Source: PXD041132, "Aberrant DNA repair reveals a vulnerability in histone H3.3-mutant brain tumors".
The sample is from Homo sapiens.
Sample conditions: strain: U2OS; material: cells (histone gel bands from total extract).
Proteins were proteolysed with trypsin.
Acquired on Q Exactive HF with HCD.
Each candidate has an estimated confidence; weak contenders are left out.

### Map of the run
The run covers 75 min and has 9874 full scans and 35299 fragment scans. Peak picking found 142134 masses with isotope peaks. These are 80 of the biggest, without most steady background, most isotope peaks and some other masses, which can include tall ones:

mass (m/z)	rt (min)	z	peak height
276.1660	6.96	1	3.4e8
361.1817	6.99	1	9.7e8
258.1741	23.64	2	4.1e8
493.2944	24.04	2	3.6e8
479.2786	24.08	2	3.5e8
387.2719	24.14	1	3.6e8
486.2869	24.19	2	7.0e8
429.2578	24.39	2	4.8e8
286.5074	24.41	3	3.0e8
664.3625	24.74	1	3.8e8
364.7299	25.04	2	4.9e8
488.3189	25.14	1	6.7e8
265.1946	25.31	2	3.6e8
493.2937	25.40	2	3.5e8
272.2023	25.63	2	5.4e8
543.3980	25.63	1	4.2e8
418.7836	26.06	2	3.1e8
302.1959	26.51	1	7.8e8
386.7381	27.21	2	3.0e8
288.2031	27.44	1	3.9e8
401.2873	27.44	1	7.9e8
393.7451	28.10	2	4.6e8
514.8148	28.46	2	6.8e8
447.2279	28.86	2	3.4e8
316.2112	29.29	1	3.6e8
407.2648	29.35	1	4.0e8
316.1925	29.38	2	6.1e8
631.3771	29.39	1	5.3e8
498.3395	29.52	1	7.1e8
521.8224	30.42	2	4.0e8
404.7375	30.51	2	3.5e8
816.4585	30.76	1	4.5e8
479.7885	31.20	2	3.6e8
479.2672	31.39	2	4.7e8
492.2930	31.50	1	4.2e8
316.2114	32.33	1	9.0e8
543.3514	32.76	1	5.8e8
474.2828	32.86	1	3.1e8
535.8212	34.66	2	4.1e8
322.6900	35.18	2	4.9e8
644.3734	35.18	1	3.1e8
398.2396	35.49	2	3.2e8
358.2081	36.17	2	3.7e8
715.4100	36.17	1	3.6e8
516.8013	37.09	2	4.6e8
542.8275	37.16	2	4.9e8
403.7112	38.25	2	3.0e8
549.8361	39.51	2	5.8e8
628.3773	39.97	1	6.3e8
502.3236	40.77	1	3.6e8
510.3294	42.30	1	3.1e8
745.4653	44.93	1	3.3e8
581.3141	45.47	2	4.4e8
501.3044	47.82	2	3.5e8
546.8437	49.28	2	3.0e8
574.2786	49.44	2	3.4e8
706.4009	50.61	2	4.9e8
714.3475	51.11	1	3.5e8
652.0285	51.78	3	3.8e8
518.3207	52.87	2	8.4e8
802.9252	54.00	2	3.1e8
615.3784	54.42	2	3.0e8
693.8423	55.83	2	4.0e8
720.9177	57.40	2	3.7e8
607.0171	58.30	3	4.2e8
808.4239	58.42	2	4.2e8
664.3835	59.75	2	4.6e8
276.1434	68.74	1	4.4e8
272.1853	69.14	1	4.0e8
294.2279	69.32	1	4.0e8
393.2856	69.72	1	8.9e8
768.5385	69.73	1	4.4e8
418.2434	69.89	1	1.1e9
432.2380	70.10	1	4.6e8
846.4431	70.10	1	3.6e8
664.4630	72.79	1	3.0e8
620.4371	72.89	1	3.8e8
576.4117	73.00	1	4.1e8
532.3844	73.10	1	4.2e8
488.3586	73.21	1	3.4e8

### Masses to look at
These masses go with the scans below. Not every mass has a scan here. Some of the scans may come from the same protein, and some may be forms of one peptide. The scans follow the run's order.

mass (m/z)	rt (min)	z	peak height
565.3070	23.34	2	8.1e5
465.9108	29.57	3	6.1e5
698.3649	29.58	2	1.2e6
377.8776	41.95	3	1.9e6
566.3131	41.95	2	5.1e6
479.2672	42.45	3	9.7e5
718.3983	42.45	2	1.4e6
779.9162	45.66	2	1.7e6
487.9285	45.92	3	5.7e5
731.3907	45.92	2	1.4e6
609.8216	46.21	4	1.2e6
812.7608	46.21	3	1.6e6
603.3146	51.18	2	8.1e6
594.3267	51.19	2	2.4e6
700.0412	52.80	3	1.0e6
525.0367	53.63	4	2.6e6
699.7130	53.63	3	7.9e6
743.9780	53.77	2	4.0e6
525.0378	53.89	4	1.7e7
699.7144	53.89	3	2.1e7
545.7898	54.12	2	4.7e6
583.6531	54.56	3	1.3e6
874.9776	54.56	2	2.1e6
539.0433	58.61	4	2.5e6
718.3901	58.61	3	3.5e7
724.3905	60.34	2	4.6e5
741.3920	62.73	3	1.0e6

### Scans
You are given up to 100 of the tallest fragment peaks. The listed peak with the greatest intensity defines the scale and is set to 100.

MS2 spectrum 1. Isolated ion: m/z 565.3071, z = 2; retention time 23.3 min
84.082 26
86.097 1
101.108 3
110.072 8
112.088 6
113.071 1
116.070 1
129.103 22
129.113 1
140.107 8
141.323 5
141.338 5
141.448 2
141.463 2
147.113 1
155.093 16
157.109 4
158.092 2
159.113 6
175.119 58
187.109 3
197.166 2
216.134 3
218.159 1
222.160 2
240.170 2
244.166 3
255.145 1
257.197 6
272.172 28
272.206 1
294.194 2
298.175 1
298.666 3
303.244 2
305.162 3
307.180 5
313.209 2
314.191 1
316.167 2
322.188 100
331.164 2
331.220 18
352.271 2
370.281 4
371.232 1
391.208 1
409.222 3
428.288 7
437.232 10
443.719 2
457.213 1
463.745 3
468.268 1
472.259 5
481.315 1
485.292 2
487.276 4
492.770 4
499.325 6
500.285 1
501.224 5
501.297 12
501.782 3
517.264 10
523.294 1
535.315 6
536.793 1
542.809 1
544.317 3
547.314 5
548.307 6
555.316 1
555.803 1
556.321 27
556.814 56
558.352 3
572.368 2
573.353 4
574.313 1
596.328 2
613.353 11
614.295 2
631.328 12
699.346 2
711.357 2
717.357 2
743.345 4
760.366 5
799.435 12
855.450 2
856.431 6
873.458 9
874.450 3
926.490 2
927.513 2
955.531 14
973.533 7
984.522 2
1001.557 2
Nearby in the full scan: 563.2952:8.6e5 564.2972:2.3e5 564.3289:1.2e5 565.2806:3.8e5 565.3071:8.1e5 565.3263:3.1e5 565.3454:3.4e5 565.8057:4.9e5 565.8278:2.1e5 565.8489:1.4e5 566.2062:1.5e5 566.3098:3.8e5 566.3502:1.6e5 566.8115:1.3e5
Interpreted peaks:
ion	m/z
y1	175.12
y2	331.22
y4	485.29
y5	613.35
y5(2+)	307.18
y8(2+)	472.26
b2	187.11
b5	517.26
y1-H2O	157.11
y1-NH3	158.09
y2-H2O	313.21
y2-NH3	314.19
y4-NH3	468.27
y5-NH3	596.33
y5-NH3(2+)	298.67
y6-NH3	711.36
y8-NH3	926.49
y8-NH3(2+)	463.75
a2	159.11
immonium K-NH3	84.08
immonium K	101.11
immonium R-NH3	112.09
immonium R	129.11
Possible identities:
1) SVSKDQPGRR, 95%
Protein: Coiled-coil domain-containing protein 137 (CCDC137, Q6PK04)

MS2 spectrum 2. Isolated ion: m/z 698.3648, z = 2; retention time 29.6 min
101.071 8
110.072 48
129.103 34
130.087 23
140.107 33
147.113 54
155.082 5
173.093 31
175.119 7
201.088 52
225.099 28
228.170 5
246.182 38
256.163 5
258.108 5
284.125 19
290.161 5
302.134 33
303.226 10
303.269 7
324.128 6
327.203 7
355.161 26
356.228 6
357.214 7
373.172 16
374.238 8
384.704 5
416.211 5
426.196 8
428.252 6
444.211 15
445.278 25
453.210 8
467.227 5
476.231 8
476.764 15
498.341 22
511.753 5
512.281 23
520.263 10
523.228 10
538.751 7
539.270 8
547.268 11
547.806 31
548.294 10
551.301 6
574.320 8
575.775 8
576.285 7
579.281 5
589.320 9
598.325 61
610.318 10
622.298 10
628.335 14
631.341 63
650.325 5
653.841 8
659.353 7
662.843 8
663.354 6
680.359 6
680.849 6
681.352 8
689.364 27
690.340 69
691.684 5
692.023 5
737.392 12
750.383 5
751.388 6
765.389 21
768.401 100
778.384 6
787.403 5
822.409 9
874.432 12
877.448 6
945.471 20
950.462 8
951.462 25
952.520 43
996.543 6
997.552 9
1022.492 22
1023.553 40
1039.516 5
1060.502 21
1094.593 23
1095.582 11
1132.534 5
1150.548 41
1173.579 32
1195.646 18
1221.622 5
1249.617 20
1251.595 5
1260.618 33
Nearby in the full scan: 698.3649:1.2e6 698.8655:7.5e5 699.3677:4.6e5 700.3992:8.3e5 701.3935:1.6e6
Interpreted peaks:
ion	m/z
y1	147.11
y2	246.18
y3	374.24
y4	445.28
y5	574.32
y6	631.34
y7	768.40
y7(2+)	384.70
y8	952.52
y8(2+)	476.76
y9	1023.55
y9(2+)	512.28
y10	1094.59
y10(2+)	547.81
y11	1195.65
y11(2+)	598.33
y12(2+)	662.84
b2	201.09
b3	302.13
b4	373.17
b5	444.21
b6	628.34
b7	765.39
b8	822.41
b9	951.46
b9(2+)	476.23
b10	1022.49
b10(2+)	511.75
b11	1150.55
b11(2+)	575.78
b12	1249.62
y1-H2O	129.10
y1-NH3	130.09
y2-H2O	228.17
y3-H2O	356.23
y3-NH3	357.21
y4-NH3	428.25
y7-H2O	750.38
y11-H2O(2+)	589.32
y12-H2O(2+)	653.84
b3-H2O	284.13
b4-H2O	355.16
b5-H2O	426.20
b6-H2O	610.32
b9-H2O(2+)	467.23
b11-H2O	1132.53
a2	173.09
a5	416.21
a7	737.39
a12	1221.62
prec-H2O(2+)	689.36
int. GEA	258.11
int. HGE	324.13
int. AAK(prop)	327.20
immonium Q	101.07
immonium H	110.07
Possible identities:
1) AETAAK(prop)HGEAQVK, 90%
Protein: Phosphoglycerate mutase 1 (PGAM1, P18669) (or a close relative)

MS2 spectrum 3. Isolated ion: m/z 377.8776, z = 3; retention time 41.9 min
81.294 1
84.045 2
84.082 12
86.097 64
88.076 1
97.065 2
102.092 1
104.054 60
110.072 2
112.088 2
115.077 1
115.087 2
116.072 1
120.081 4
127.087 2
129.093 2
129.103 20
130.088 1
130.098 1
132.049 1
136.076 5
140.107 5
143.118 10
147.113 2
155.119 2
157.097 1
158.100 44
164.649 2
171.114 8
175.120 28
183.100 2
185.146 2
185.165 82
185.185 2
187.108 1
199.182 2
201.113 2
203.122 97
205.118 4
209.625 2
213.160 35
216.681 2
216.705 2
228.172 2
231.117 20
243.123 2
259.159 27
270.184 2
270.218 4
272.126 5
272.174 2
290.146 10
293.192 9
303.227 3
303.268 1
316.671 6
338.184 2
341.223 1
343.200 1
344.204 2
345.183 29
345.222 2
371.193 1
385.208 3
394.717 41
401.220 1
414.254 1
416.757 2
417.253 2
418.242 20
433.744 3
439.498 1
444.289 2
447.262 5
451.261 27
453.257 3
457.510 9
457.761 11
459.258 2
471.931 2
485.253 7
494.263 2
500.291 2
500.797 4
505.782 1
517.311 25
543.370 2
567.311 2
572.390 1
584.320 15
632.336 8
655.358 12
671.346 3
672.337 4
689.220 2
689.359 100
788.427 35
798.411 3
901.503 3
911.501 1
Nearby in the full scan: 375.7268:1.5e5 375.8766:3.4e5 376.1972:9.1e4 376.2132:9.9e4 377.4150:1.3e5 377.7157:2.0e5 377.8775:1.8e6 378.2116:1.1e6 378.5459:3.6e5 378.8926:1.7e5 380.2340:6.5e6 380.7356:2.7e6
Interpreted peaks:
ion	m/z
y1	175.12
y2	290.15
y3	418.24
y3(2+)	209.63
y4	517.31
y4(2+)	259.16
y5	632.34
y5(2+)	316.67
y6	689.36
y6(2+)	345.18
y7	788.43
y7(2+)	394.72
y8(2+)	451.26
y9(2+)	500.80
b2	231.12
b3	344.20
b5	500.29
y3-NH3	401.22
y3-NH3(2+)	201.11
y6-H2O	671.35
y6-NH3	672.34
a2	203.12
int. VG-CO	129.10
int. VG	157.10
int. VL-CO	185.17
int. VL	213.16
int. VK	228.17
int. LVG	270.18
int. VGD	272.13
int. DVK	343.20
int. VGDV	371.19
int. LVGD	385.21
immonium K-NH3	84.08
immonium L/I	86.10
immonium M	104.05
immonium R-NH3	112.09
Possible identities:
1) MVLVGDVKDR, 99%
Protein: Ribose-phosphate pyrophosphokinase 1 (PRPS1, P60891) (or a close relative)

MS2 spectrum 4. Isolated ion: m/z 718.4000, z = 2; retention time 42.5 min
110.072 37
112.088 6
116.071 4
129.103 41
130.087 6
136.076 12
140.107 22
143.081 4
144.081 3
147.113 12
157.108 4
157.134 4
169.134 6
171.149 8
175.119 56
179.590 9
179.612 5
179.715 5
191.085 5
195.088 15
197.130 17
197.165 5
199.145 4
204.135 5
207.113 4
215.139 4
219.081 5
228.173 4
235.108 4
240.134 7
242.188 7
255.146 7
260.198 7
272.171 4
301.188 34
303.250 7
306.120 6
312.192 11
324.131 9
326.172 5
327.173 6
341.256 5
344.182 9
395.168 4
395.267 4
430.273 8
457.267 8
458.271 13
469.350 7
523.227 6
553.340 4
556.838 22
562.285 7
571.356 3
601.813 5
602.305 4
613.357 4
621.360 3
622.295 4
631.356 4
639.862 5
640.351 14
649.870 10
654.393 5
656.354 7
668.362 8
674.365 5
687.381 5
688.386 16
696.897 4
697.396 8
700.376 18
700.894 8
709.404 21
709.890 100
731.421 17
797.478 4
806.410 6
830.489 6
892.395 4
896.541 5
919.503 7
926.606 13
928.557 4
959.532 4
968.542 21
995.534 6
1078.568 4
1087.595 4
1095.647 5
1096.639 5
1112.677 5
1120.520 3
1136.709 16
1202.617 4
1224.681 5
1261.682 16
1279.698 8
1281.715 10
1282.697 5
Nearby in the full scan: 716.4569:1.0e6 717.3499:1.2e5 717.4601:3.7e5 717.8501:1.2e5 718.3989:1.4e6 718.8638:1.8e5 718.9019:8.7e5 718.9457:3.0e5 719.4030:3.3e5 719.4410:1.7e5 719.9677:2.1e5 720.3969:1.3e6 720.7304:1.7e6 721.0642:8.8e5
Interpreted peaks:
ion	m/z
y1	175.12
y8	1112.68
y8(2+)	556.84
y9(2+)	621.36
y10(2+)	649.87
b2	195.09
b3	324.13
b4	395.17
b5	523.23
b6	622.30
b7	806.41
b8	919.50
b10	1261.68
y1-H2O	157.11
y4-NH3	613.36
y5-NH3	797.48
y6-NH3	896.54
y8-NH3	1095.65
y9-NH3	1224.68
y10-NH3	1281.72
b3-H2O	306.12
prec-NH3(2+)	709.89
immonium H	110.07
immonium R-NH3	112.09
Possible identities:
1) HGEAQVK(prop)IWRR, 90%
Protein: Phosphoglycerate mutase 1 (PGAM1, P18669) (or a close relative)

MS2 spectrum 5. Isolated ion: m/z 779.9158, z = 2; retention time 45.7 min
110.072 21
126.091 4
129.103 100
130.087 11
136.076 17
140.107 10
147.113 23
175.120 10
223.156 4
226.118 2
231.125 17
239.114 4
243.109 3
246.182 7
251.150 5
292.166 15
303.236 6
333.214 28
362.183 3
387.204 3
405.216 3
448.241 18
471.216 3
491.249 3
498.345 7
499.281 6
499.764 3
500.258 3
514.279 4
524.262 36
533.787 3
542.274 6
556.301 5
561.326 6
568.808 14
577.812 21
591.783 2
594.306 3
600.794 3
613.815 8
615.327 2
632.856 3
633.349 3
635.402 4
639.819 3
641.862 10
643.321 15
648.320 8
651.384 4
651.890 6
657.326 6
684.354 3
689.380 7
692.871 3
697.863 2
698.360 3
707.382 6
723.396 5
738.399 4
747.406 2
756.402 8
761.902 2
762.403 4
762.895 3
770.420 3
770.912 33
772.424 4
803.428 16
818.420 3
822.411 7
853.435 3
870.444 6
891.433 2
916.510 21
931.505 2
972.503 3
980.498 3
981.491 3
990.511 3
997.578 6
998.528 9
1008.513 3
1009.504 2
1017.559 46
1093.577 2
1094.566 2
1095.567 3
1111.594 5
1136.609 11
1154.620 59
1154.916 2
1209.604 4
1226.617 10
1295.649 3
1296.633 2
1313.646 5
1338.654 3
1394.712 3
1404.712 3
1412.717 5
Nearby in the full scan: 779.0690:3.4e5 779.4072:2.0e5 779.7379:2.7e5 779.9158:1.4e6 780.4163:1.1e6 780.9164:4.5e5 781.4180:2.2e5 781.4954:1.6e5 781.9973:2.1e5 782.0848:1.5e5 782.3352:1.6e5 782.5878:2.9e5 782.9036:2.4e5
Interpreted peaks: nothing assigned
Possible identities: unknown

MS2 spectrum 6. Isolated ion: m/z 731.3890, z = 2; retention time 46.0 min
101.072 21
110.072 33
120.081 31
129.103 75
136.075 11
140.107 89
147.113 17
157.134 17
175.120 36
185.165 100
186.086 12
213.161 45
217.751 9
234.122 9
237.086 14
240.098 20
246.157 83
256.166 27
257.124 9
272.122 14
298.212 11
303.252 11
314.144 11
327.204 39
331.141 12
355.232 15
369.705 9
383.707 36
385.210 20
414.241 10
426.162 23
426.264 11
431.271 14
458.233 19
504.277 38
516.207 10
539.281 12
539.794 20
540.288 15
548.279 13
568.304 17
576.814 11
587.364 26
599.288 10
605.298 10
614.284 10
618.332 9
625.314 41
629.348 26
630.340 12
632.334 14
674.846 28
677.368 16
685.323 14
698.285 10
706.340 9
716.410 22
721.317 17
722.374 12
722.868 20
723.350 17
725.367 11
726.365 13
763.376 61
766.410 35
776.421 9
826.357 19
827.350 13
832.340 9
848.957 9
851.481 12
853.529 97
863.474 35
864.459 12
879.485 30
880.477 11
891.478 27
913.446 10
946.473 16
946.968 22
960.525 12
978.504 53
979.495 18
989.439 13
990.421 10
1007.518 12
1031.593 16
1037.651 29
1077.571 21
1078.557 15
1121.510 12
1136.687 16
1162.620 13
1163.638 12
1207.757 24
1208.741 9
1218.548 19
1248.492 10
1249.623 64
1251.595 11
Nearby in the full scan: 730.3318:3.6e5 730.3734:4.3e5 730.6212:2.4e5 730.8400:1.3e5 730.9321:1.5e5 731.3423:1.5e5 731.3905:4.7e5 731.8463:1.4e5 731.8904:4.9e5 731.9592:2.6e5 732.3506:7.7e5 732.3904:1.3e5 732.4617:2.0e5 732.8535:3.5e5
Interpreted peaks:
ion	m/z
y1	147.11
y3	431.27
y5	587.36
y6	716.41
y7	863.47
y8	978.50
y9	1077.57
y11	1249.62
y11(2+)	625.31
y12(2+)	674.85
b2	213.16
b4	385.21
y1-H2O	129.10
a2	185.17
prec-NH3(2+)	722.87
int. VGD	272.12
immonium Q	101.07
immonium F	120.08
Possible identities:
1) LVGDVDFEGVRQK, 99%
Protein: Bifunctional methylenetetrahydrofolate dehydrogenase/cyclohydrolase, mitochondrial (MTHFD2, P13995)

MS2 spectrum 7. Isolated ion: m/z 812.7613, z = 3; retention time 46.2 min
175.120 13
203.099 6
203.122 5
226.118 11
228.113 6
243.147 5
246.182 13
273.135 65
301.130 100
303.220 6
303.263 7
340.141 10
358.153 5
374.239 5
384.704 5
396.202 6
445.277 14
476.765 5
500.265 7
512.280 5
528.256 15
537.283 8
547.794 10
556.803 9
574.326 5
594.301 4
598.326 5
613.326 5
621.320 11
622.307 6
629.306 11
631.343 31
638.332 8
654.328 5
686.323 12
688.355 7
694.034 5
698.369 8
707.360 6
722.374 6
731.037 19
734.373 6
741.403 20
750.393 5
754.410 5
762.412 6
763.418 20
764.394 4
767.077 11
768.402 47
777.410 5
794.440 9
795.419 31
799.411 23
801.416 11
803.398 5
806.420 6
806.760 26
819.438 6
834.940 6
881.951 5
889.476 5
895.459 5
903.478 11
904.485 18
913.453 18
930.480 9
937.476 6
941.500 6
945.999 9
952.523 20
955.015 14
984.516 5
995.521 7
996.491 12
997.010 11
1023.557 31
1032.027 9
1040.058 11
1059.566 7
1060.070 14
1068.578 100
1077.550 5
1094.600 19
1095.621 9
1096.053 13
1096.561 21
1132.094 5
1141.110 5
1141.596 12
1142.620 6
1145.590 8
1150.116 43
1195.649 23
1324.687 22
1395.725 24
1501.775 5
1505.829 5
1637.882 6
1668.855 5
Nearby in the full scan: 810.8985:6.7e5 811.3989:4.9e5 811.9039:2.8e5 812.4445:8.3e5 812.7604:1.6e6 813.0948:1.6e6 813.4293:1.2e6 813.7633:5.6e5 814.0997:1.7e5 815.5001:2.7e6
Compared with scan 2, the neutral mass is about 1040.55 Da heavier. Recurring here: scan 2's y8, y8(2+), y9, y9(2+), y10, y10(2+), y11 and y11(2+). Shifted by that mass, divided by the ion's charge: that scan's b6 to 1668.86 (b16 here), b9(2+) to 996.49 (b19(2+) here), b10(2+) to 1032.03 (b20(2+) here), b11(2+) to 1096.05 (b21(2+) here).
Interpreted peaks:
ion	m/z
y2	246.18
y3	374.24
y4	445.28
y5	574.33
y6	631.34
y7	768.40
y7(2+)	384.70
y8	952.52
y8(2+)	476.77
y9	1023.56
y9(2+)	512.28
y10	1094.60
y10(2+)	547.79
y11	1195.65
y11(2+)	598.33
y12	1324.69
y13	1395.73
y13(2+)	698.37
y14(2+)	762.41
y15	1637.88
y15(2+)	819.44
y17(2+)	904.49
y18(2+)	955.02
y20(2+)	1040.06
y21(2+)	1068.58
y22(2+)	1150.12
y22(3+)	767.08
b2	301.13
b3	358.15
b5	528.26
b6	629.31
b7	686.32
b8	799.41
b9	913.45
b11(2+)	556.80
b12(2+)	621.32
b14(2+)	707.36
b16	1668.86
b16(2+)	834.94
b17(2+)	903.48
b19(2+)	996.49
b20(2+)	1032.03
b21(2+)	1096.05
b22(2+)	1145.59
y6-H2O	613.33
y7-H2O	750.39
y12-NH3(2+)	654.33
y14-H2O	1505.83
y18-H2O(2+)	946.00
y21-H2O(2+)	1059.57
y21-NH3(2+)	1060.07
y22-H2O(2+)	1141.11
y22-NH3(2+)	1141.60
b3-H2O	340.14
b9-H2O	895.46
b15-NH3(2+)	734.37
a2	273.14
a5	500.27
prec-H2O(3+)	806.76
int. NK	243.15
b21(2+) iso1	1096.56
Possible identities:
1) HYGGLTGLNKAETAAK(prop)HGEAQVK, 90%
Protein: Phosphoglycerate mutase 1 (PGAM1, P18669) (or a close relative)

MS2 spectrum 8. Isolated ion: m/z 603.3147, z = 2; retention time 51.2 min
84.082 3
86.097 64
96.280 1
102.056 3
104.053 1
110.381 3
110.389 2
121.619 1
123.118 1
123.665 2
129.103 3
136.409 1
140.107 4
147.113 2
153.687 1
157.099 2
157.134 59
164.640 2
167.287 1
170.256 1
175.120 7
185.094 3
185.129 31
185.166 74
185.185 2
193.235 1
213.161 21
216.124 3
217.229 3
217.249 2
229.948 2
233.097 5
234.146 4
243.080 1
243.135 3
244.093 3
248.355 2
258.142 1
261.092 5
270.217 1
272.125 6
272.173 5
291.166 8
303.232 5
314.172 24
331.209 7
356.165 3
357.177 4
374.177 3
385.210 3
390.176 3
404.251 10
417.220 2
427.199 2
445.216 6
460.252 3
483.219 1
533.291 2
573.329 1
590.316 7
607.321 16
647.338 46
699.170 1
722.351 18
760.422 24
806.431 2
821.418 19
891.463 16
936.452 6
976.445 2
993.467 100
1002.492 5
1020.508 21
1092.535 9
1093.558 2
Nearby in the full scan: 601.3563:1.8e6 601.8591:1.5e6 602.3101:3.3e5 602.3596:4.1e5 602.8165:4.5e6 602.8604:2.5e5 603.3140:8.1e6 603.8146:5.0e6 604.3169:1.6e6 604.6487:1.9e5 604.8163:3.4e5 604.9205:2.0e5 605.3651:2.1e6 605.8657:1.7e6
Against scan 6, the neutral mass is about 256.15 Da lighter. Recurring here: scan 6's b2 and b4. Shifted by that mass: that scan's y3 to 175.12 (y1 here), y5 to 331.21 (y3 here), y6 to 460.25 (y4 here), y7 to 607.32 (y5 here), y8 to 722.35 (y6 here).
Interpreted peaks:
ion	m/z
y1	175.12
y3	331.21
y4	460.25
y5	607.32
y6	722.35
y7	821.42
y8	936.45
y9	993.47
y10	1092.54
b2	213.16
b4	385.21
y9-NH3	976.45
a2	185.17
int. VG-CO	129.10
int. VG	157.10
int. VGD	272.13
immonium L/I	86.10
immonium E	102.06
Possible identities:
1) LVGDVDFEGVR, 99%
Protein: Bifunctional methylenetetrahydrofolate dehydrogenase/cyclohydrolase, mitochondrial (MTHFD2, P13995)
Likely also present: AIEMLGGELGSK/2 at m/z 602.82, with y1 147.11, b2 185.13, y2 234.15, y3 291.17, b3 314.17, y4 404.25, b4 445.22, y5 533.29, y6 590.32, y7 647.34, y8 760.42, y9 891.46, y10 1020.51

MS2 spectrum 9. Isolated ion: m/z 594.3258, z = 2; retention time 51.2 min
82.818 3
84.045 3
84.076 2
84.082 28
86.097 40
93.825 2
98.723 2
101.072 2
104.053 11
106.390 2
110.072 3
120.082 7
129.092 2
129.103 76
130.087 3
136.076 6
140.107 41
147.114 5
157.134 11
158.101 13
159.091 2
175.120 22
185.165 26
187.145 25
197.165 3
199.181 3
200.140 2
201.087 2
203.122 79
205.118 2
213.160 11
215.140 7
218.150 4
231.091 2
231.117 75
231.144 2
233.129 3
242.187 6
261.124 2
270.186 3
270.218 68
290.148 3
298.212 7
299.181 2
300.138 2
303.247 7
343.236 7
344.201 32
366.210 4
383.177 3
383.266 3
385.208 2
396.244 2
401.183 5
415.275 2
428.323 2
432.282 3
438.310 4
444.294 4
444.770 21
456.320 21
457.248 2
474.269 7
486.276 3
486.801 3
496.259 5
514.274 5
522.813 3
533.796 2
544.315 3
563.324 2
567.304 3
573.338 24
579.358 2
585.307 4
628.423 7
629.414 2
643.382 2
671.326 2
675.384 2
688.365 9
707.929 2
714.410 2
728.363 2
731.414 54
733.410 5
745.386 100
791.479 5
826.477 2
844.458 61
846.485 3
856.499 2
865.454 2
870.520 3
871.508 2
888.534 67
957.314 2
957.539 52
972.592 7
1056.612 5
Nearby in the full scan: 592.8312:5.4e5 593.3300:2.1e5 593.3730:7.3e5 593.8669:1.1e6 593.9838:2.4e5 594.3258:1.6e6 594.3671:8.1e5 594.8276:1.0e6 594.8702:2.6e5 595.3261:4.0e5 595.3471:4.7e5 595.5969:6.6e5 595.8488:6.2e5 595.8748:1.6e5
Compared with scan 3, the neutral mass is about 56.03 Da heavier. Recurring here: that scan's b2, b3, y1 and y2. Moved by the same mass: scan 3's y3 to 474.27, y4 to 573.34, y5 to 688.37, y6 to 745.39, y7 to 844.46.
Interpreted peaks:
ion	m/z
y1	175.12
y2	290.15
y3	474.27
y4	573.34
y5	688.37
y6	745.39
y7	844.46
y8	957.54
y9	1056.61
b2	231.12
b3	344.20
y6-NH3	728.36
a2	203.12
int. VL-CO	185.17
int. VL	213.16
int. LVGD	385.21
immonium L/I	86.10
immonium M	104.05
Possible identities:
1) MVLVGDVK(prop)DR, 90%
Protein: Ribose-phosphate pyrophosphokinase 1 (PRPS1, P60891) (or a close relative)

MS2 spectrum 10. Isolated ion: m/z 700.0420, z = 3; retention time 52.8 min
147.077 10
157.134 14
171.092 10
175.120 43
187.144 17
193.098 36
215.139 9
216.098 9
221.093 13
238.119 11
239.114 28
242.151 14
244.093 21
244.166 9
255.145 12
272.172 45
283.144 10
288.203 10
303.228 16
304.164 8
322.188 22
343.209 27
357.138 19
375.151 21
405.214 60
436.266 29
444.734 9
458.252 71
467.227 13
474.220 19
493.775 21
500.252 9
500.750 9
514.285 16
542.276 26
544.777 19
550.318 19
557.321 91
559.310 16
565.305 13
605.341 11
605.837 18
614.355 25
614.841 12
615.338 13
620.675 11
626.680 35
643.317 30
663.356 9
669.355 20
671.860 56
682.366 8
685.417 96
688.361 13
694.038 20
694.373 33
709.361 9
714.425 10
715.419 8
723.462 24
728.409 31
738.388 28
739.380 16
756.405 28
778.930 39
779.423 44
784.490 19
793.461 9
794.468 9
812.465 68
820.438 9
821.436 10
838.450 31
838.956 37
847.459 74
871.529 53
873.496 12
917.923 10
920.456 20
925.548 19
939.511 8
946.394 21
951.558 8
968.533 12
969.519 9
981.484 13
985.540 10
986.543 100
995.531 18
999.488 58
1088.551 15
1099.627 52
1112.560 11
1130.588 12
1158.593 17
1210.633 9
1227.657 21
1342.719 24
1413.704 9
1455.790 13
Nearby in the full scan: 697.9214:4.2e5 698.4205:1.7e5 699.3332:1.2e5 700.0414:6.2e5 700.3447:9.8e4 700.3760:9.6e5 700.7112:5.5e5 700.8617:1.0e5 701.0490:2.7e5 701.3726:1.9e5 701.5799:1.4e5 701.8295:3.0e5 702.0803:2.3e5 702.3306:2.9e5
Interpreted peaks:
ion	m/z
y1	175.12
y2	272.17
y3	458.25
y4	557.32
y5	685.42
y5(2+)	343.21
y6	784.49
y7(2+)	436.27
y8	986.54
y8(2+)	493.78
y9	1099.63
y9(2+)	550.32
b2	221.09
b8(2+)	500.25
b12	1413.70
y2-NH3	255.15
y8-H2O	968.53
y8-NH3	969.52
y10-H2O(2+)	605.34
y10-NH3(2+)	605.84
y14-NH3(2+)	838.45
b8-H2O	981.48
a2	193.10
prec-H2O(3+)	694.04
prec-NH3(3+)	694.37
int. TL-CO	187.14
int. TL	215.14
int. HT	239.11
int. QI	242.15
b8(2+) iso1	500.75
y14-NH3(2+) iso1	838.96
Possible identities:
1) GYK(cam)HTLNQIDSVKVWPR, 60%
2) something else, 40%
Protein: Alpha-2-HS-glycoprotein (AHSG, P12763, Bos taurus), a common contaminant, if the peptide is right

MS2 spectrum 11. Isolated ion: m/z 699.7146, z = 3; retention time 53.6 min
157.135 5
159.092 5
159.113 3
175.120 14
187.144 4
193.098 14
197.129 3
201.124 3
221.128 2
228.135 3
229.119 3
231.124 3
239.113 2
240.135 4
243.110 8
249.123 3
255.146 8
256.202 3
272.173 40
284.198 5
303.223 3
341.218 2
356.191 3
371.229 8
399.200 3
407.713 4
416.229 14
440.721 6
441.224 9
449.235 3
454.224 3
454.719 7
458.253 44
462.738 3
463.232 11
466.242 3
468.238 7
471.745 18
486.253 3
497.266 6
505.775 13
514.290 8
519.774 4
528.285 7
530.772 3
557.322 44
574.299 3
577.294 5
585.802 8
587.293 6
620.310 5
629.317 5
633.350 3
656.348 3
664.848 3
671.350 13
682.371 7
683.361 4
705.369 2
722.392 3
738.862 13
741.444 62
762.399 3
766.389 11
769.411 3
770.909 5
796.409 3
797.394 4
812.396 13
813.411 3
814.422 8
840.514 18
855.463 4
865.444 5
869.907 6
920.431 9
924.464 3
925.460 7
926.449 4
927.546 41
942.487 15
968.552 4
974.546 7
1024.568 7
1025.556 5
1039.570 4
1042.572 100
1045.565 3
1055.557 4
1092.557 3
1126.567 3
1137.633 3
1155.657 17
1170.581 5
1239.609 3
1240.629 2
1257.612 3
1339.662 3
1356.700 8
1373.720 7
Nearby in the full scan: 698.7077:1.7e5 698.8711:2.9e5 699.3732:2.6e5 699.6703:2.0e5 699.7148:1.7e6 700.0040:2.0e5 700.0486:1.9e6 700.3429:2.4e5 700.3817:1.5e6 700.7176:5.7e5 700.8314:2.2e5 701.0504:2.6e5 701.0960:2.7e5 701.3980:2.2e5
Interpreted peaks:
ion	m/z
y1	175.12
y2	272.17
y3	458.25
y4	557.32
y5	741.44
y5(2+)	371.23
y6	840.51
y7	927.55
y8	1042.57
y9	1155.66
b4	486.25
b5	587.29
b7	814.42
b7(2+)	407.71
b8	942.49
b8(2+)	471.75
b9	1055.56
b9(2+)	528.29
b10(2+)	585.80
b11(2+)	629.32
b12	1356.70
b13(2+)	770.91
y2-NH3	255.15
y3-NH3	441.22
y8-H2O	1024.57
y8-NH3	1025.56
y10-H2O(2+)	633.35
b4-H2O	468.24
b6-H2O	682.37
b6-NH3	683.36
b7-H2O	796.41
b7-NH3	797.39
b7-NH3(2+)	399.20
b8-H2O	924.46
b8-NH3	925.46
b8-H2O(2+)	462.74
b8-NH3(2+)	463.23
b9-NH3(2+)	519.77
b10-NH3(2+)	577.29
b11-H2O	1239.61
b11-H2O(2+)	620.31
b12-NH3	1339.66
b13-NH3(2+)	762.40
a2	193.10
int. ID-CO	201.12
int. LN	228.14
int. ID	229.12
int. HT	239.11
int. NQ	243.11
int. VK(prop)-CO	256.20
int. VK(prop)	284.20
int. HTLN	466.24
immonium W	159.09
Possible identities:
1) GYKHTLNQIDSVK(prop)VWPR, 90%
Protein: Alpha-2-HS-glycoprotein (AHSG, P12763, Bos taurus), a common contaminant

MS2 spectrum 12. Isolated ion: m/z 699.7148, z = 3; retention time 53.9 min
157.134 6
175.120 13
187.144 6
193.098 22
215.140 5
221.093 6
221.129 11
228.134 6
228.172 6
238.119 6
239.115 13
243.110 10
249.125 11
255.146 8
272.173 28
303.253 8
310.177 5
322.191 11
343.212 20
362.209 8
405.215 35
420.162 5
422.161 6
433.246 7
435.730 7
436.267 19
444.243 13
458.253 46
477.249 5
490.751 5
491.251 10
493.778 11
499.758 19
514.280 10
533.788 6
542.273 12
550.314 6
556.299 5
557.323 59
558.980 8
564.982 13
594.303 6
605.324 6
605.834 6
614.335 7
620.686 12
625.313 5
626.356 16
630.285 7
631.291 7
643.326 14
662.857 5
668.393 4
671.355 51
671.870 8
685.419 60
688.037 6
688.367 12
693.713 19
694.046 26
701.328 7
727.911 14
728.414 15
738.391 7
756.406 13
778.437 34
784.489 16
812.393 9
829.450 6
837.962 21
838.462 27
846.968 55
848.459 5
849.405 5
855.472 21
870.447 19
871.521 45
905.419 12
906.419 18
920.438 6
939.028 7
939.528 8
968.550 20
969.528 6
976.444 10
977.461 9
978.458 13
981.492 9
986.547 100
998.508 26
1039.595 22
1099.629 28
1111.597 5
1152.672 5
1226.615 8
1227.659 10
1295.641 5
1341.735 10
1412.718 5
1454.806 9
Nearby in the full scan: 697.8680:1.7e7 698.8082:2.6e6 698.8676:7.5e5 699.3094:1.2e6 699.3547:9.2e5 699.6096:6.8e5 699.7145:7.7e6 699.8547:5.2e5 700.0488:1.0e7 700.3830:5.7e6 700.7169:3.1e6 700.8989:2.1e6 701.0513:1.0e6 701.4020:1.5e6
The same precursor as scan 11 and at about the same time. A modification may sit on another residue here, which would move the fragments between the two sites. The peaks in common include scan 11's y1, y2, y3 and y4.
Interpreted peaks:
ion	m/z
y1	175.12
y2	272.17
y3	458.25
y4	557.32
y5	685.42
y5(2+)	343.21
y6	784.49
y7	871.52
y7(2+)	436.27
y8	986.55
y8(2+)	493.78
y9	1099.63
y9(2+)	550.31
y11	1341.74
y12	1454.81
y12(2+)	727.91
y13(2+)	778.44
y14(2+)	846.97
y14(3+)	564.98
y15(2+)	939.03
y15(3+)	626.36
b2	221.09
b3	405.22
b4	542.27
b5	643.33
b6	756.41
b7	870.45
b7(2+)	435.73
b8	998.51
b8(2+)	499.76
b9	1111.60
b9(2+)	556.30
b10	1226.62
b12	1412.72
y2-NH3	255.15
y5-NH3	668.39
y8-NH3	969.53
y10-NH3(2+)	605.83
y11-NH3(2+)	662.86
y14-H2O(2+)	837.96
y14-NH3(2+)	838.46
b5-H2O	625.31
b6-H2O	738.39
b8-NH3	981.49
b8-H2O(2+)	490.75
b8-NH3(2+)	491.25
b11-H2O	1295.64
a2	193.10
a4	514.28
a6	728.41
prec-H2O(3+)	693.71
prec-NH3(3+)	694.05
int. TL-CO	187.14
int. TL	215.14
int. LN	228.13
int. VK	228.17
int. HT	239.12
int. NQ	243.11
int. K(prop)H	322.19
y15(2+) iso1	939.53
Possible identities:
1) GYK(prop)HTLNQIDSVKVWPR, 90%
Protein: Alpha-2-HS-glycoprotein (AHSG, P12763, Bos taurus), a common contaminant

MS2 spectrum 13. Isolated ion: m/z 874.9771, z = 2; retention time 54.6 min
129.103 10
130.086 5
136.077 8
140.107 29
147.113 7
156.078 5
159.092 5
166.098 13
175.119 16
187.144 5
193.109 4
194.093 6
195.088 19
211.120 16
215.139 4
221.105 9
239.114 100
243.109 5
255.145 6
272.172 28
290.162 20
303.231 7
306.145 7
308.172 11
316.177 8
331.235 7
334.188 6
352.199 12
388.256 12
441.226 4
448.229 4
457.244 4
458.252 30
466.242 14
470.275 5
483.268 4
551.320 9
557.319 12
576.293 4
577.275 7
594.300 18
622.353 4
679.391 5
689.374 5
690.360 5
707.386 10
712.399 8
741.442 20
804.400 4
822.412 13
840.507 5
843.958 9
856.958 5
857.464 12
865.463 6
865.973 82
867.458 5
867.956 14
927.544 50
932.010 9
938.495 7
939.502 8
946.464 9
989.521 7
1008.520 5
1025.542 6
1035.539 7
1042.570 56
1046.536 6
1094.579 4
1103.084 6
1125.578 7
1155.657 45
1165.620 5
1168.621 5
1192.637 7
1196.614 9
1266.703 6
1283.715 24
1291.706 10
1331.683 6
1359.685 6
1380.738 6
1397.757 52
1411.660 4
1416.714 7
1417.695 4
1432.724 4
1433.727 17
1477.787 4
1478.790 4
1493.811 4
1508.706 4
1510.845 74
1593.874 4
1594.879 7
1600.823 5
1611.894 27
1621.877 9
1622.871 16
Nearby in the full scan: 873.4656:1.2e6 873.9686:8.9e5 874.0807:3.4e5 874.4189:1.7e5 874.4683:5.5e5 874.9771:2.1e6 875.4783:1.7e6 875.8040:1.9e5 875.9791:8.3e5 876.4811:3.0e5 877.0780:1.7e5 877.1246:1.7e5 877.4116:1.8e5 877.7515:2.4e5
Compared with scan 11, the neutral mass is about 348.18 Da lighter. The peaks in common include that scan's y2, y3, y4, y5, y6, y7, y8 and y9. Shifted by that mass: scan 11's b5 to 239.11 (b2 here), b7 to 466.24 (b4 here), b8 to 594.30 (b5 here), b9 to 707.39 (b6 here), b12 to 1008.52 (b9 here).
Interpreted peaks:
ion	m/z
y1	175.12
y2	272.17
y3	458.25
y4	557.32
y5	741.44
y6	840.51
y7	927.54
y8	1042.57
y9	1155.66
y10	1283.72
y11	1397.76
y12	1510.85
y13	1611.89
b2	239.11
b3	352.20
b4	466.24
b5	594.30
b6	707.39
b7	822.41
b9	1008.52
b10	1192.64
b11	1291.71
b12	1477.79
y2-NH3	255.15
y3-NH3	441.23
y8-NH3	1025.54
y11-NH3	1380.74
y12-NH3	1493.81
y13-H2O	1593.87
b2-H2O	221.11
b3-H2O	334.19
b4-H2O	448.23
b5-H2O	576.29
b5-NH3	577.28
b6-H2O	689.37
b6-NH3	690.36
b7-H2O	804.40
a2	211.12
a6	679.39
prec-H2O(2+)	865.97
int. TL-CO	187.14
int. TL	215.14
int. NQ	243.11
int. TLNQ	457.24
int. K(prop)VW	470.28
immonium W	159.09
b12 iso1	1478.79
y13-H2O iso1	1594.88
Possible identities:
1) HTLNQIDSVK(prop)VWPR, 90%
Protein: Alpha-2-HS-glycoprotein (AHSG, P12763, Bos taurus), a common contaminant

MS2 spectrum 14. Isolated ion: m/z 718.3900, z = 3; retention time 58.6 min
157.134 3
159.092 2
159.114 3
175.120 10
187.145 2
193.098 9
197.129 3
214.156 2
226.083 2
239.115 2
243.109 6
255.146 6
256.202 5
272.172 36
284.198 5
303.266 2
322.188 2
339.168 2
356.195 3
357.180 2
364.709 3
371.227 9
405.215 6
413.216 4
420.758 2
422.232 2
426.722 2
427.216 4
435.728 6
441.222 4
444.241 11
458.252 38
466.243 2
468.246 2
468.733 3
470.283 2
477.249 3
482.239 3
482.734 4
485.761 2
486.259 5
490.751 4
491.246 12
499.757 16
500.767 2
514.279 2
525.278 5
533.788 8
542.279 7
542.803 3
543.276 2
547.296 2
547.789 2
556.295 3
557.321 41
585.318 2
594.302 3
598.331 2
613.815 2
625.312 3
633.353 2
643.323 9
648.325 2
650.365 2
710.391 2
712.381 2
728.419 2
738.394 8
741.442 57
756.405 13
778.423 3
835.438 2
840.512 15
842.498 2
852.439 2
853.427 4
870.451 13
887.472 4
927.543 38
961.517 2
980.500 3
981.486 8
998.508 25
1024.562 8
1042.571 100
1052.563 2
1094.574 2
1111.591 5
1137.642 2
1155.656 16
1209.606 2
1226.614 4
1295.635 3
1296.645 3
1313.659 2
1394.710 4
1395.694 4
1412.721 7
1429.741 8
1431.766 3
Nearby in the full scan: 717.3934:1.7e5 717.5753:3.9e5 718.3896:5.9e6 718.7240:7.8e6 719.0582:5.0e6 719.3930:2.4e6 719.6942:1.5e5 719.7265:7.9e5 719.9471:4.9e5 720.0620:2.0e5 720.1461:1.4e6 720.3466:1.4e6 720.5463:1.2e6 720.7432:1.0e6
Against scan 12, the neutral mass is about 56.03 Da heavier. Recurring here: that scan's b9, b9(2+), b10, b12, y1, y2, y3 and y4. Moved by the same mass, divided by the ion's charge: that scan's y5 to 741.44, y5(2+) to 371.23, y6 to 840.51, y7 to 927.54, y8 to 1042.57.
Interpreted peaks:
ion	m/z
y1	175.12
y2	272.17
y3	458.25
y4	557.32
y5	741.44
y5(2+)	371.23
y6	840.51
y6(2+)	420.76
y7	927.54
y8	1042.57
y9	1155.66
b3	405.22
b4	542.28
b5	643.32
b6	756.41
b7	870.45
b7(2+)	435.73
b8	998.51
b8(2+)	499.76
b9	1111.59
b9(2+)	556.30
b10	1226.61
b10(2+)	613.82
b11	1313.66
b12	1412.72
y2-NH3	255.15
y3-NH3	441.22
y8-H2O	1024.56
y9-H2O	1137.64
y10-H2O(2+)	633.35
b5-H2O	625.31
b6-H2O	738.39
b7-H2O	852.44
b7-NH3	853.43
b7-H2O(2+)	426.72
b7-NH3(2+)	427.22
b8-H2O	980.50
b8-NH3	981.49
b8-H2O(2+)	490.75
b8-NH3(2+)	491.25
b9-NH3	1094.57
b9-H2O(2+)	547.30
b9-NH3(2+)	547.79
b11-H2O	1295.64
b11-H2O(2+)	648.33
b12-H2O	1394.71
b12-NH3	1395.69
a2	193.10
a4	514.28
prec-H2O(3+)	712.38
int. HT	239.12
int. NQ	243.11
int. VK(prop)-CO	256.20
int. VK(prop)	284.20
int. K(prop)H	322.19
int. LNQ	356.20
int. QID	357.18
int. HTLN	466.24
int. DSVK(prop)	486.26
immonium W	159.09
b11-H2O iso1	1296.65
Possible identities:
1) GYK(prop)HTLNQIDSVK(prop)VWPR, 90%
Protein: Alpha-2-HS-glycoprotein (AHSG, P12763, Bos taurus), a common contaminant

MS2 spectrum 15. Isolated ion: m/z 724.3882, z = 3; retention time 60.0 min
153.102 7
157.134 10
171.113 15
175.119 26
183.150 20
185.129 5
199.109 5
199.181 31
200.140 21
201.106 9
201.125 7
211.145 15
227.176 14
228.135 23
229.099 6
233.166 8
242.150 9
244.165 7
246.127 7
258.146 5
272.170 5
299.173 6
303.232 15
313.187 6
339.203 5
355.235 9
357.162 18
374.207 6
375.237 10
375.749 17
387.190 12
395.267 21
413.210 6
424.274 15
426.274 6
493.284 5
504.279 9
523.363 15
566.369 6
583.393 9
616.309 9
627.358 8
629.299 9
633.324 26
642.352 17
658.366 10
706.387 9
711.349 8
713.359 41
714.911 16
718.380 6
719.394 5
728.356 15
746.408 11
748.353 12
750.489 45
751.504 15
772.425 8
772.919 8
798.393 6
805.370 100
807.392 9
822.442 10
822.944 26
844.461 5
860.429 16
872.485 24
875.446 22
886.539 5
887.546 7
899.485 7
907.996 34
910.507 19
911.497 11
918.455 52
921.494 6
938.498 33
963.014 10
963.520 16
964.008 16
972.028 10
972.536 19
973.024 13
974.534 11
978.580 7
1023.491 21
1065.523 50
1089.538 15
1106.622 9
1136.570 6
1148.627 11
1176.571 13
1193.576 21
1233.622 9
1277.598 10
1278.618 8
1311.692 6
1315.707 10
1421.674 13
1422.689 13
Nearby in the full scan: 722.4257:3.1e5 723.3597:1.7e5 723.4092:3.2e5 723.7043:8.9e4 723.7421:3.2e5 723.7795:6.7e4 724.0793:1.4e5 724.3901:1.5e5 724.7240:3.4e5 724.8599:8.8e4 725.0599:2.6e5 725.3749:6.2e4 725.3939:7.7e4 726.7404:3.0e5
Interpreted peaks:
ion	m/z
y1	175.12
y3	375.24
y4	504.28
y5	633.32
y6	748.35
y7	805.37
y8	918.46
y9	1065.52
y10	1193.58
y12	1421.67
y12(2+)	711.35
b2	228.14
b5	566.37
b6	750.49
b6(2+)	375.75
b7(2+)	424.27
b8	978.58
b10(2+)	627.36
y10-NH3	1176.57
y16-H2O(2+)	963.52
y16-NH3(2+)	964.01
b3-NH3	339.20
a2	200.14
prec-H2O(3+)	718.38
int. PMQ	357.16
int. PIK(prop)	395.27
int. KPIK(prop)	523.36
y12 iso1	1422.69
Possible identities:
1) NLKPIK(prop)PMQFLGDEETVR, 90%
Protein: Phosphoglycerate mutase 1 (PGAM1, P18669)

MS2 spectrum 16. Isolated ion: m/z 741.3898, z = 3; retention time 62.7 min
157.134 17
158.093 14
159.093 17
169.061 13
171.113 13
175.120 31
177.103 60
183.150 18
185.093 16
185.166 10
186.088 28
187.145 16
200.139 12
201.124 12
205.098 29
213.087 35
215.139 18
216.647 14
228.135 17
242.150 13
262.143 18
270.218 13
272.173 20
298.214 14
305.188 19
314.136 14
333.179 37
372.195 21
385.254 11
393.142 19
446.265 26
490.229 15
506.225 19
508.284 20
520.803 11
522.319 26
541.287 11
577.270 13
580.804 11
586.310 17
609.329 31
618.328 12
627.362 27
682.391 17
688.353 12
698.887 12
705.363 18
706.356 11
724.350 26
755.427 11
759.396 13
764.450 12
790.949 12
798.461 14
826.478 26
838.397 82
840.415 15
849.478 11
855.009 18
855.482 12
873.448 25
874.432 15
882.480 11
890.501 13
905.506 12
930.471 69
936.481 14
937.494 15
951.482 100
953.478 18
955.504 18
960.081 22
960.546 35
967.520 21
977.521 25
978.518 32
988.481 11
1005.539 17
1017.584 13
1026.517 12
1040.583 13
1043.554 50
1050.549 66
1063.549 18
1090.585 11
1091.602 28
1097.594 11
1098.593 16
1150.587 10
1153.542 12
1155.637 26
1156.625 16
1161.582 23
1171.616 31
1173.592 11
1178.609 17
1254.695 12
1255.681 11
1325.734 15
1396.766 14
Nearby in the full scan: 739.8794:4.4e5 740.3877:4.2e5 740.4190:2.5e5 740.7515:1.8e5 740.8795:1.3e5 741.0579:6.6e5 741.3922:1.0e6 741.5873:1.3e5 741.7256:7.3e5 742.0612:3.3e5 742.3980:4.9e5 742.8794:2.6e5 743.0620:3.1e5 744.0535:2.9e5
Interpreted peaks:
ion	m/z
y1	175.12
y2	272.17
y3	385.25
y4	522.32
y6	764.45
y8	1040.58
y8(2+)	520.80
y9	1155.64
y10	1254.70
y11	1325.73
y12	1396.77
y12(2+)	698.89
y13(2+)	755.43
y14(2+)	790.95
y15(2+)	826.48
y16(2+)	890.50
y18(2+)	1005.54
b2	213.09
b3	314.14
y1-NH3	158.09
a2	185.09
Possible identities:
1) PDTEQAALAAVDYINKHLPR, 99%
Protein: Alpha-2-HS-glycoprotein (AHSG, P12763, Bos taurus), a common contaminant
Likely also present: GFGDLKSPAGLQVLNDYLADK/3 at m/z 741.05, with b2 205.10, y3 333.18, b5 490.23, y5 609.33, b6 618.33, y6 724.35, y7 838.40, b9 873.45, b10 930.47, y8 951.48, b11 1043.55, y9 1050.55, b12 1171.62, y10 1178.61

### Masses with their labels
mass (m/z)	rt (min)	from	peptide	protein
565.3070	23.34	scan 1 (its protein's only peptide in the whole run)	SVSKDQPGRR	CCDC137 (rests on one peptide)
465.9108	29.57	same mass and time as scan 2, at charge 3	AETAAK(prop)HGEAQVK	PGAM1 (or a close relative)
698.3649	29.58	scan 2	AETAAK(prop)HGEAQVK	PGAM1 (or a close relative)
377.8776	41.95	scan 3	MVLVGDVKDR	PRPS1 (or a close relative)
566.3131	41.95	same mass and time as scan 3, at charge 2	MVLVGDVKDR	PRPS1 (or a close relative)
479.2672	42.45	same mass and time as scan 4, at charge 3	HGEAQVK(prop)IWRR	PGAM1 (or a close relative)
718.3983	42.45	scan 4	HGEAQVK(prop)IWRR	PGAM1 (or a close relative)
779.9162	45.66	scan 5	unknown	-
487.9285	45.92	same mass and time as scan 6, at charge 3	LVGDVDFEGVRQK	MTHFD2
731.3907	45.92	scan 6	LVGDVDFEGVRQK	MTHFD2
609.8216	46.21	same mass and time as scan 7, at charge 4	HYGGLTGLNKAETAAK(prop)HGEAQVK	PGAM1 (or a close relative)
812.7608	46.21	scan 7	HYGGLTGLNKAETAAK(prop)HGEAQVK	PGAM1 (or a close relative)
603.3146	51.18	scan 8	LVGDVDFEGVR	MTHFD2
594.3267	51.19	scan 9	MVLVGDVK(prop)DR	PRPS1 (or a close relative)
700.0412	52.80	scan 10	GYK(cam)HTLNQIDSVKVWPR (uncertain)	AHSG of Bos taurus, a contaminant, if the peptide is right
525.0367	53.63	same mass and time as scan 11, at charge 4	GYKHTLNQIDSVK(prop)VWPR	AHSG of Bos taurus, a contaminant
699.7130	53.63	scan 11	GYKHTLNQIDSVK(prop)VWPR	AHSG of Bos taurus, a contaminant
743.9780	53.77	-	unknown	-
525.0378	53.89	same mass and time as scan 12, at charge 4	GYK(prop)HTLNQIDSVKVWPR	AHSG of Bos taurus, a contaminant
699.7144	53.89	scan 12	GYK(prop)HTLNQIDSVKVWPR	AHSG of Bos taurus, a contaminant
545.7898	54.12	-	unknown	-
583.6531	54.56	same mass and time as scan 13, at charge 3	HTLNQIDSVK(prop)VWPR	AHSG of Bos taurus, a contaminant
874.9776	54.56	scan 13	HTLNQIDSVK(prop)VWPR	AHSG of Bos taurus, a contaminant
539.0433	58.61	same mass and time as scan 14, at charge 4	GYK(prop)HTLNQIDSVK(prop)VWPR	AHSG of Bos taurus, a contaminant
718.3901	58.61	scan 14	GYK(prop)HTLNQIDSVK(prop)VWPR	AHSG of Bos taurus, a contaminant
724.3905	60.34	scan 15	NLKPIK(prop)PMQFLGDEETVR	PGAM1
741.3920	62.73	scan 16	PDTEQAALAAVDYINKHLPR	AHSG of Bos taurus, a contaminant

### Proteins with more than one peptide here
- Scans 2, 4, 7 and 15: 4 peptides of Phosphoglycerate mutase 1 (PGAM1, P18669). These scans cover residues 91-117 and 223-240 of its 254 residues. 3 of the peptides could also come from a close relative.
- Scans 6 and 8: 2 peptides of Bifunctional methylenetetrahydrofolate dehydrogenase/cyclohydrolase, mitochondrial (MTHFD2, P13995). These scans cover residues 289-301 of its 350 residues.
- Scans 11, 12, 13, 14 and 16: 3 peptides of Alpha-2-HS-glycoprotein (AHSG, P12763, Bos taurus), a common contaminant. These scans cover residues 35-71 of its 359 residues. Scan 10 may belong here too.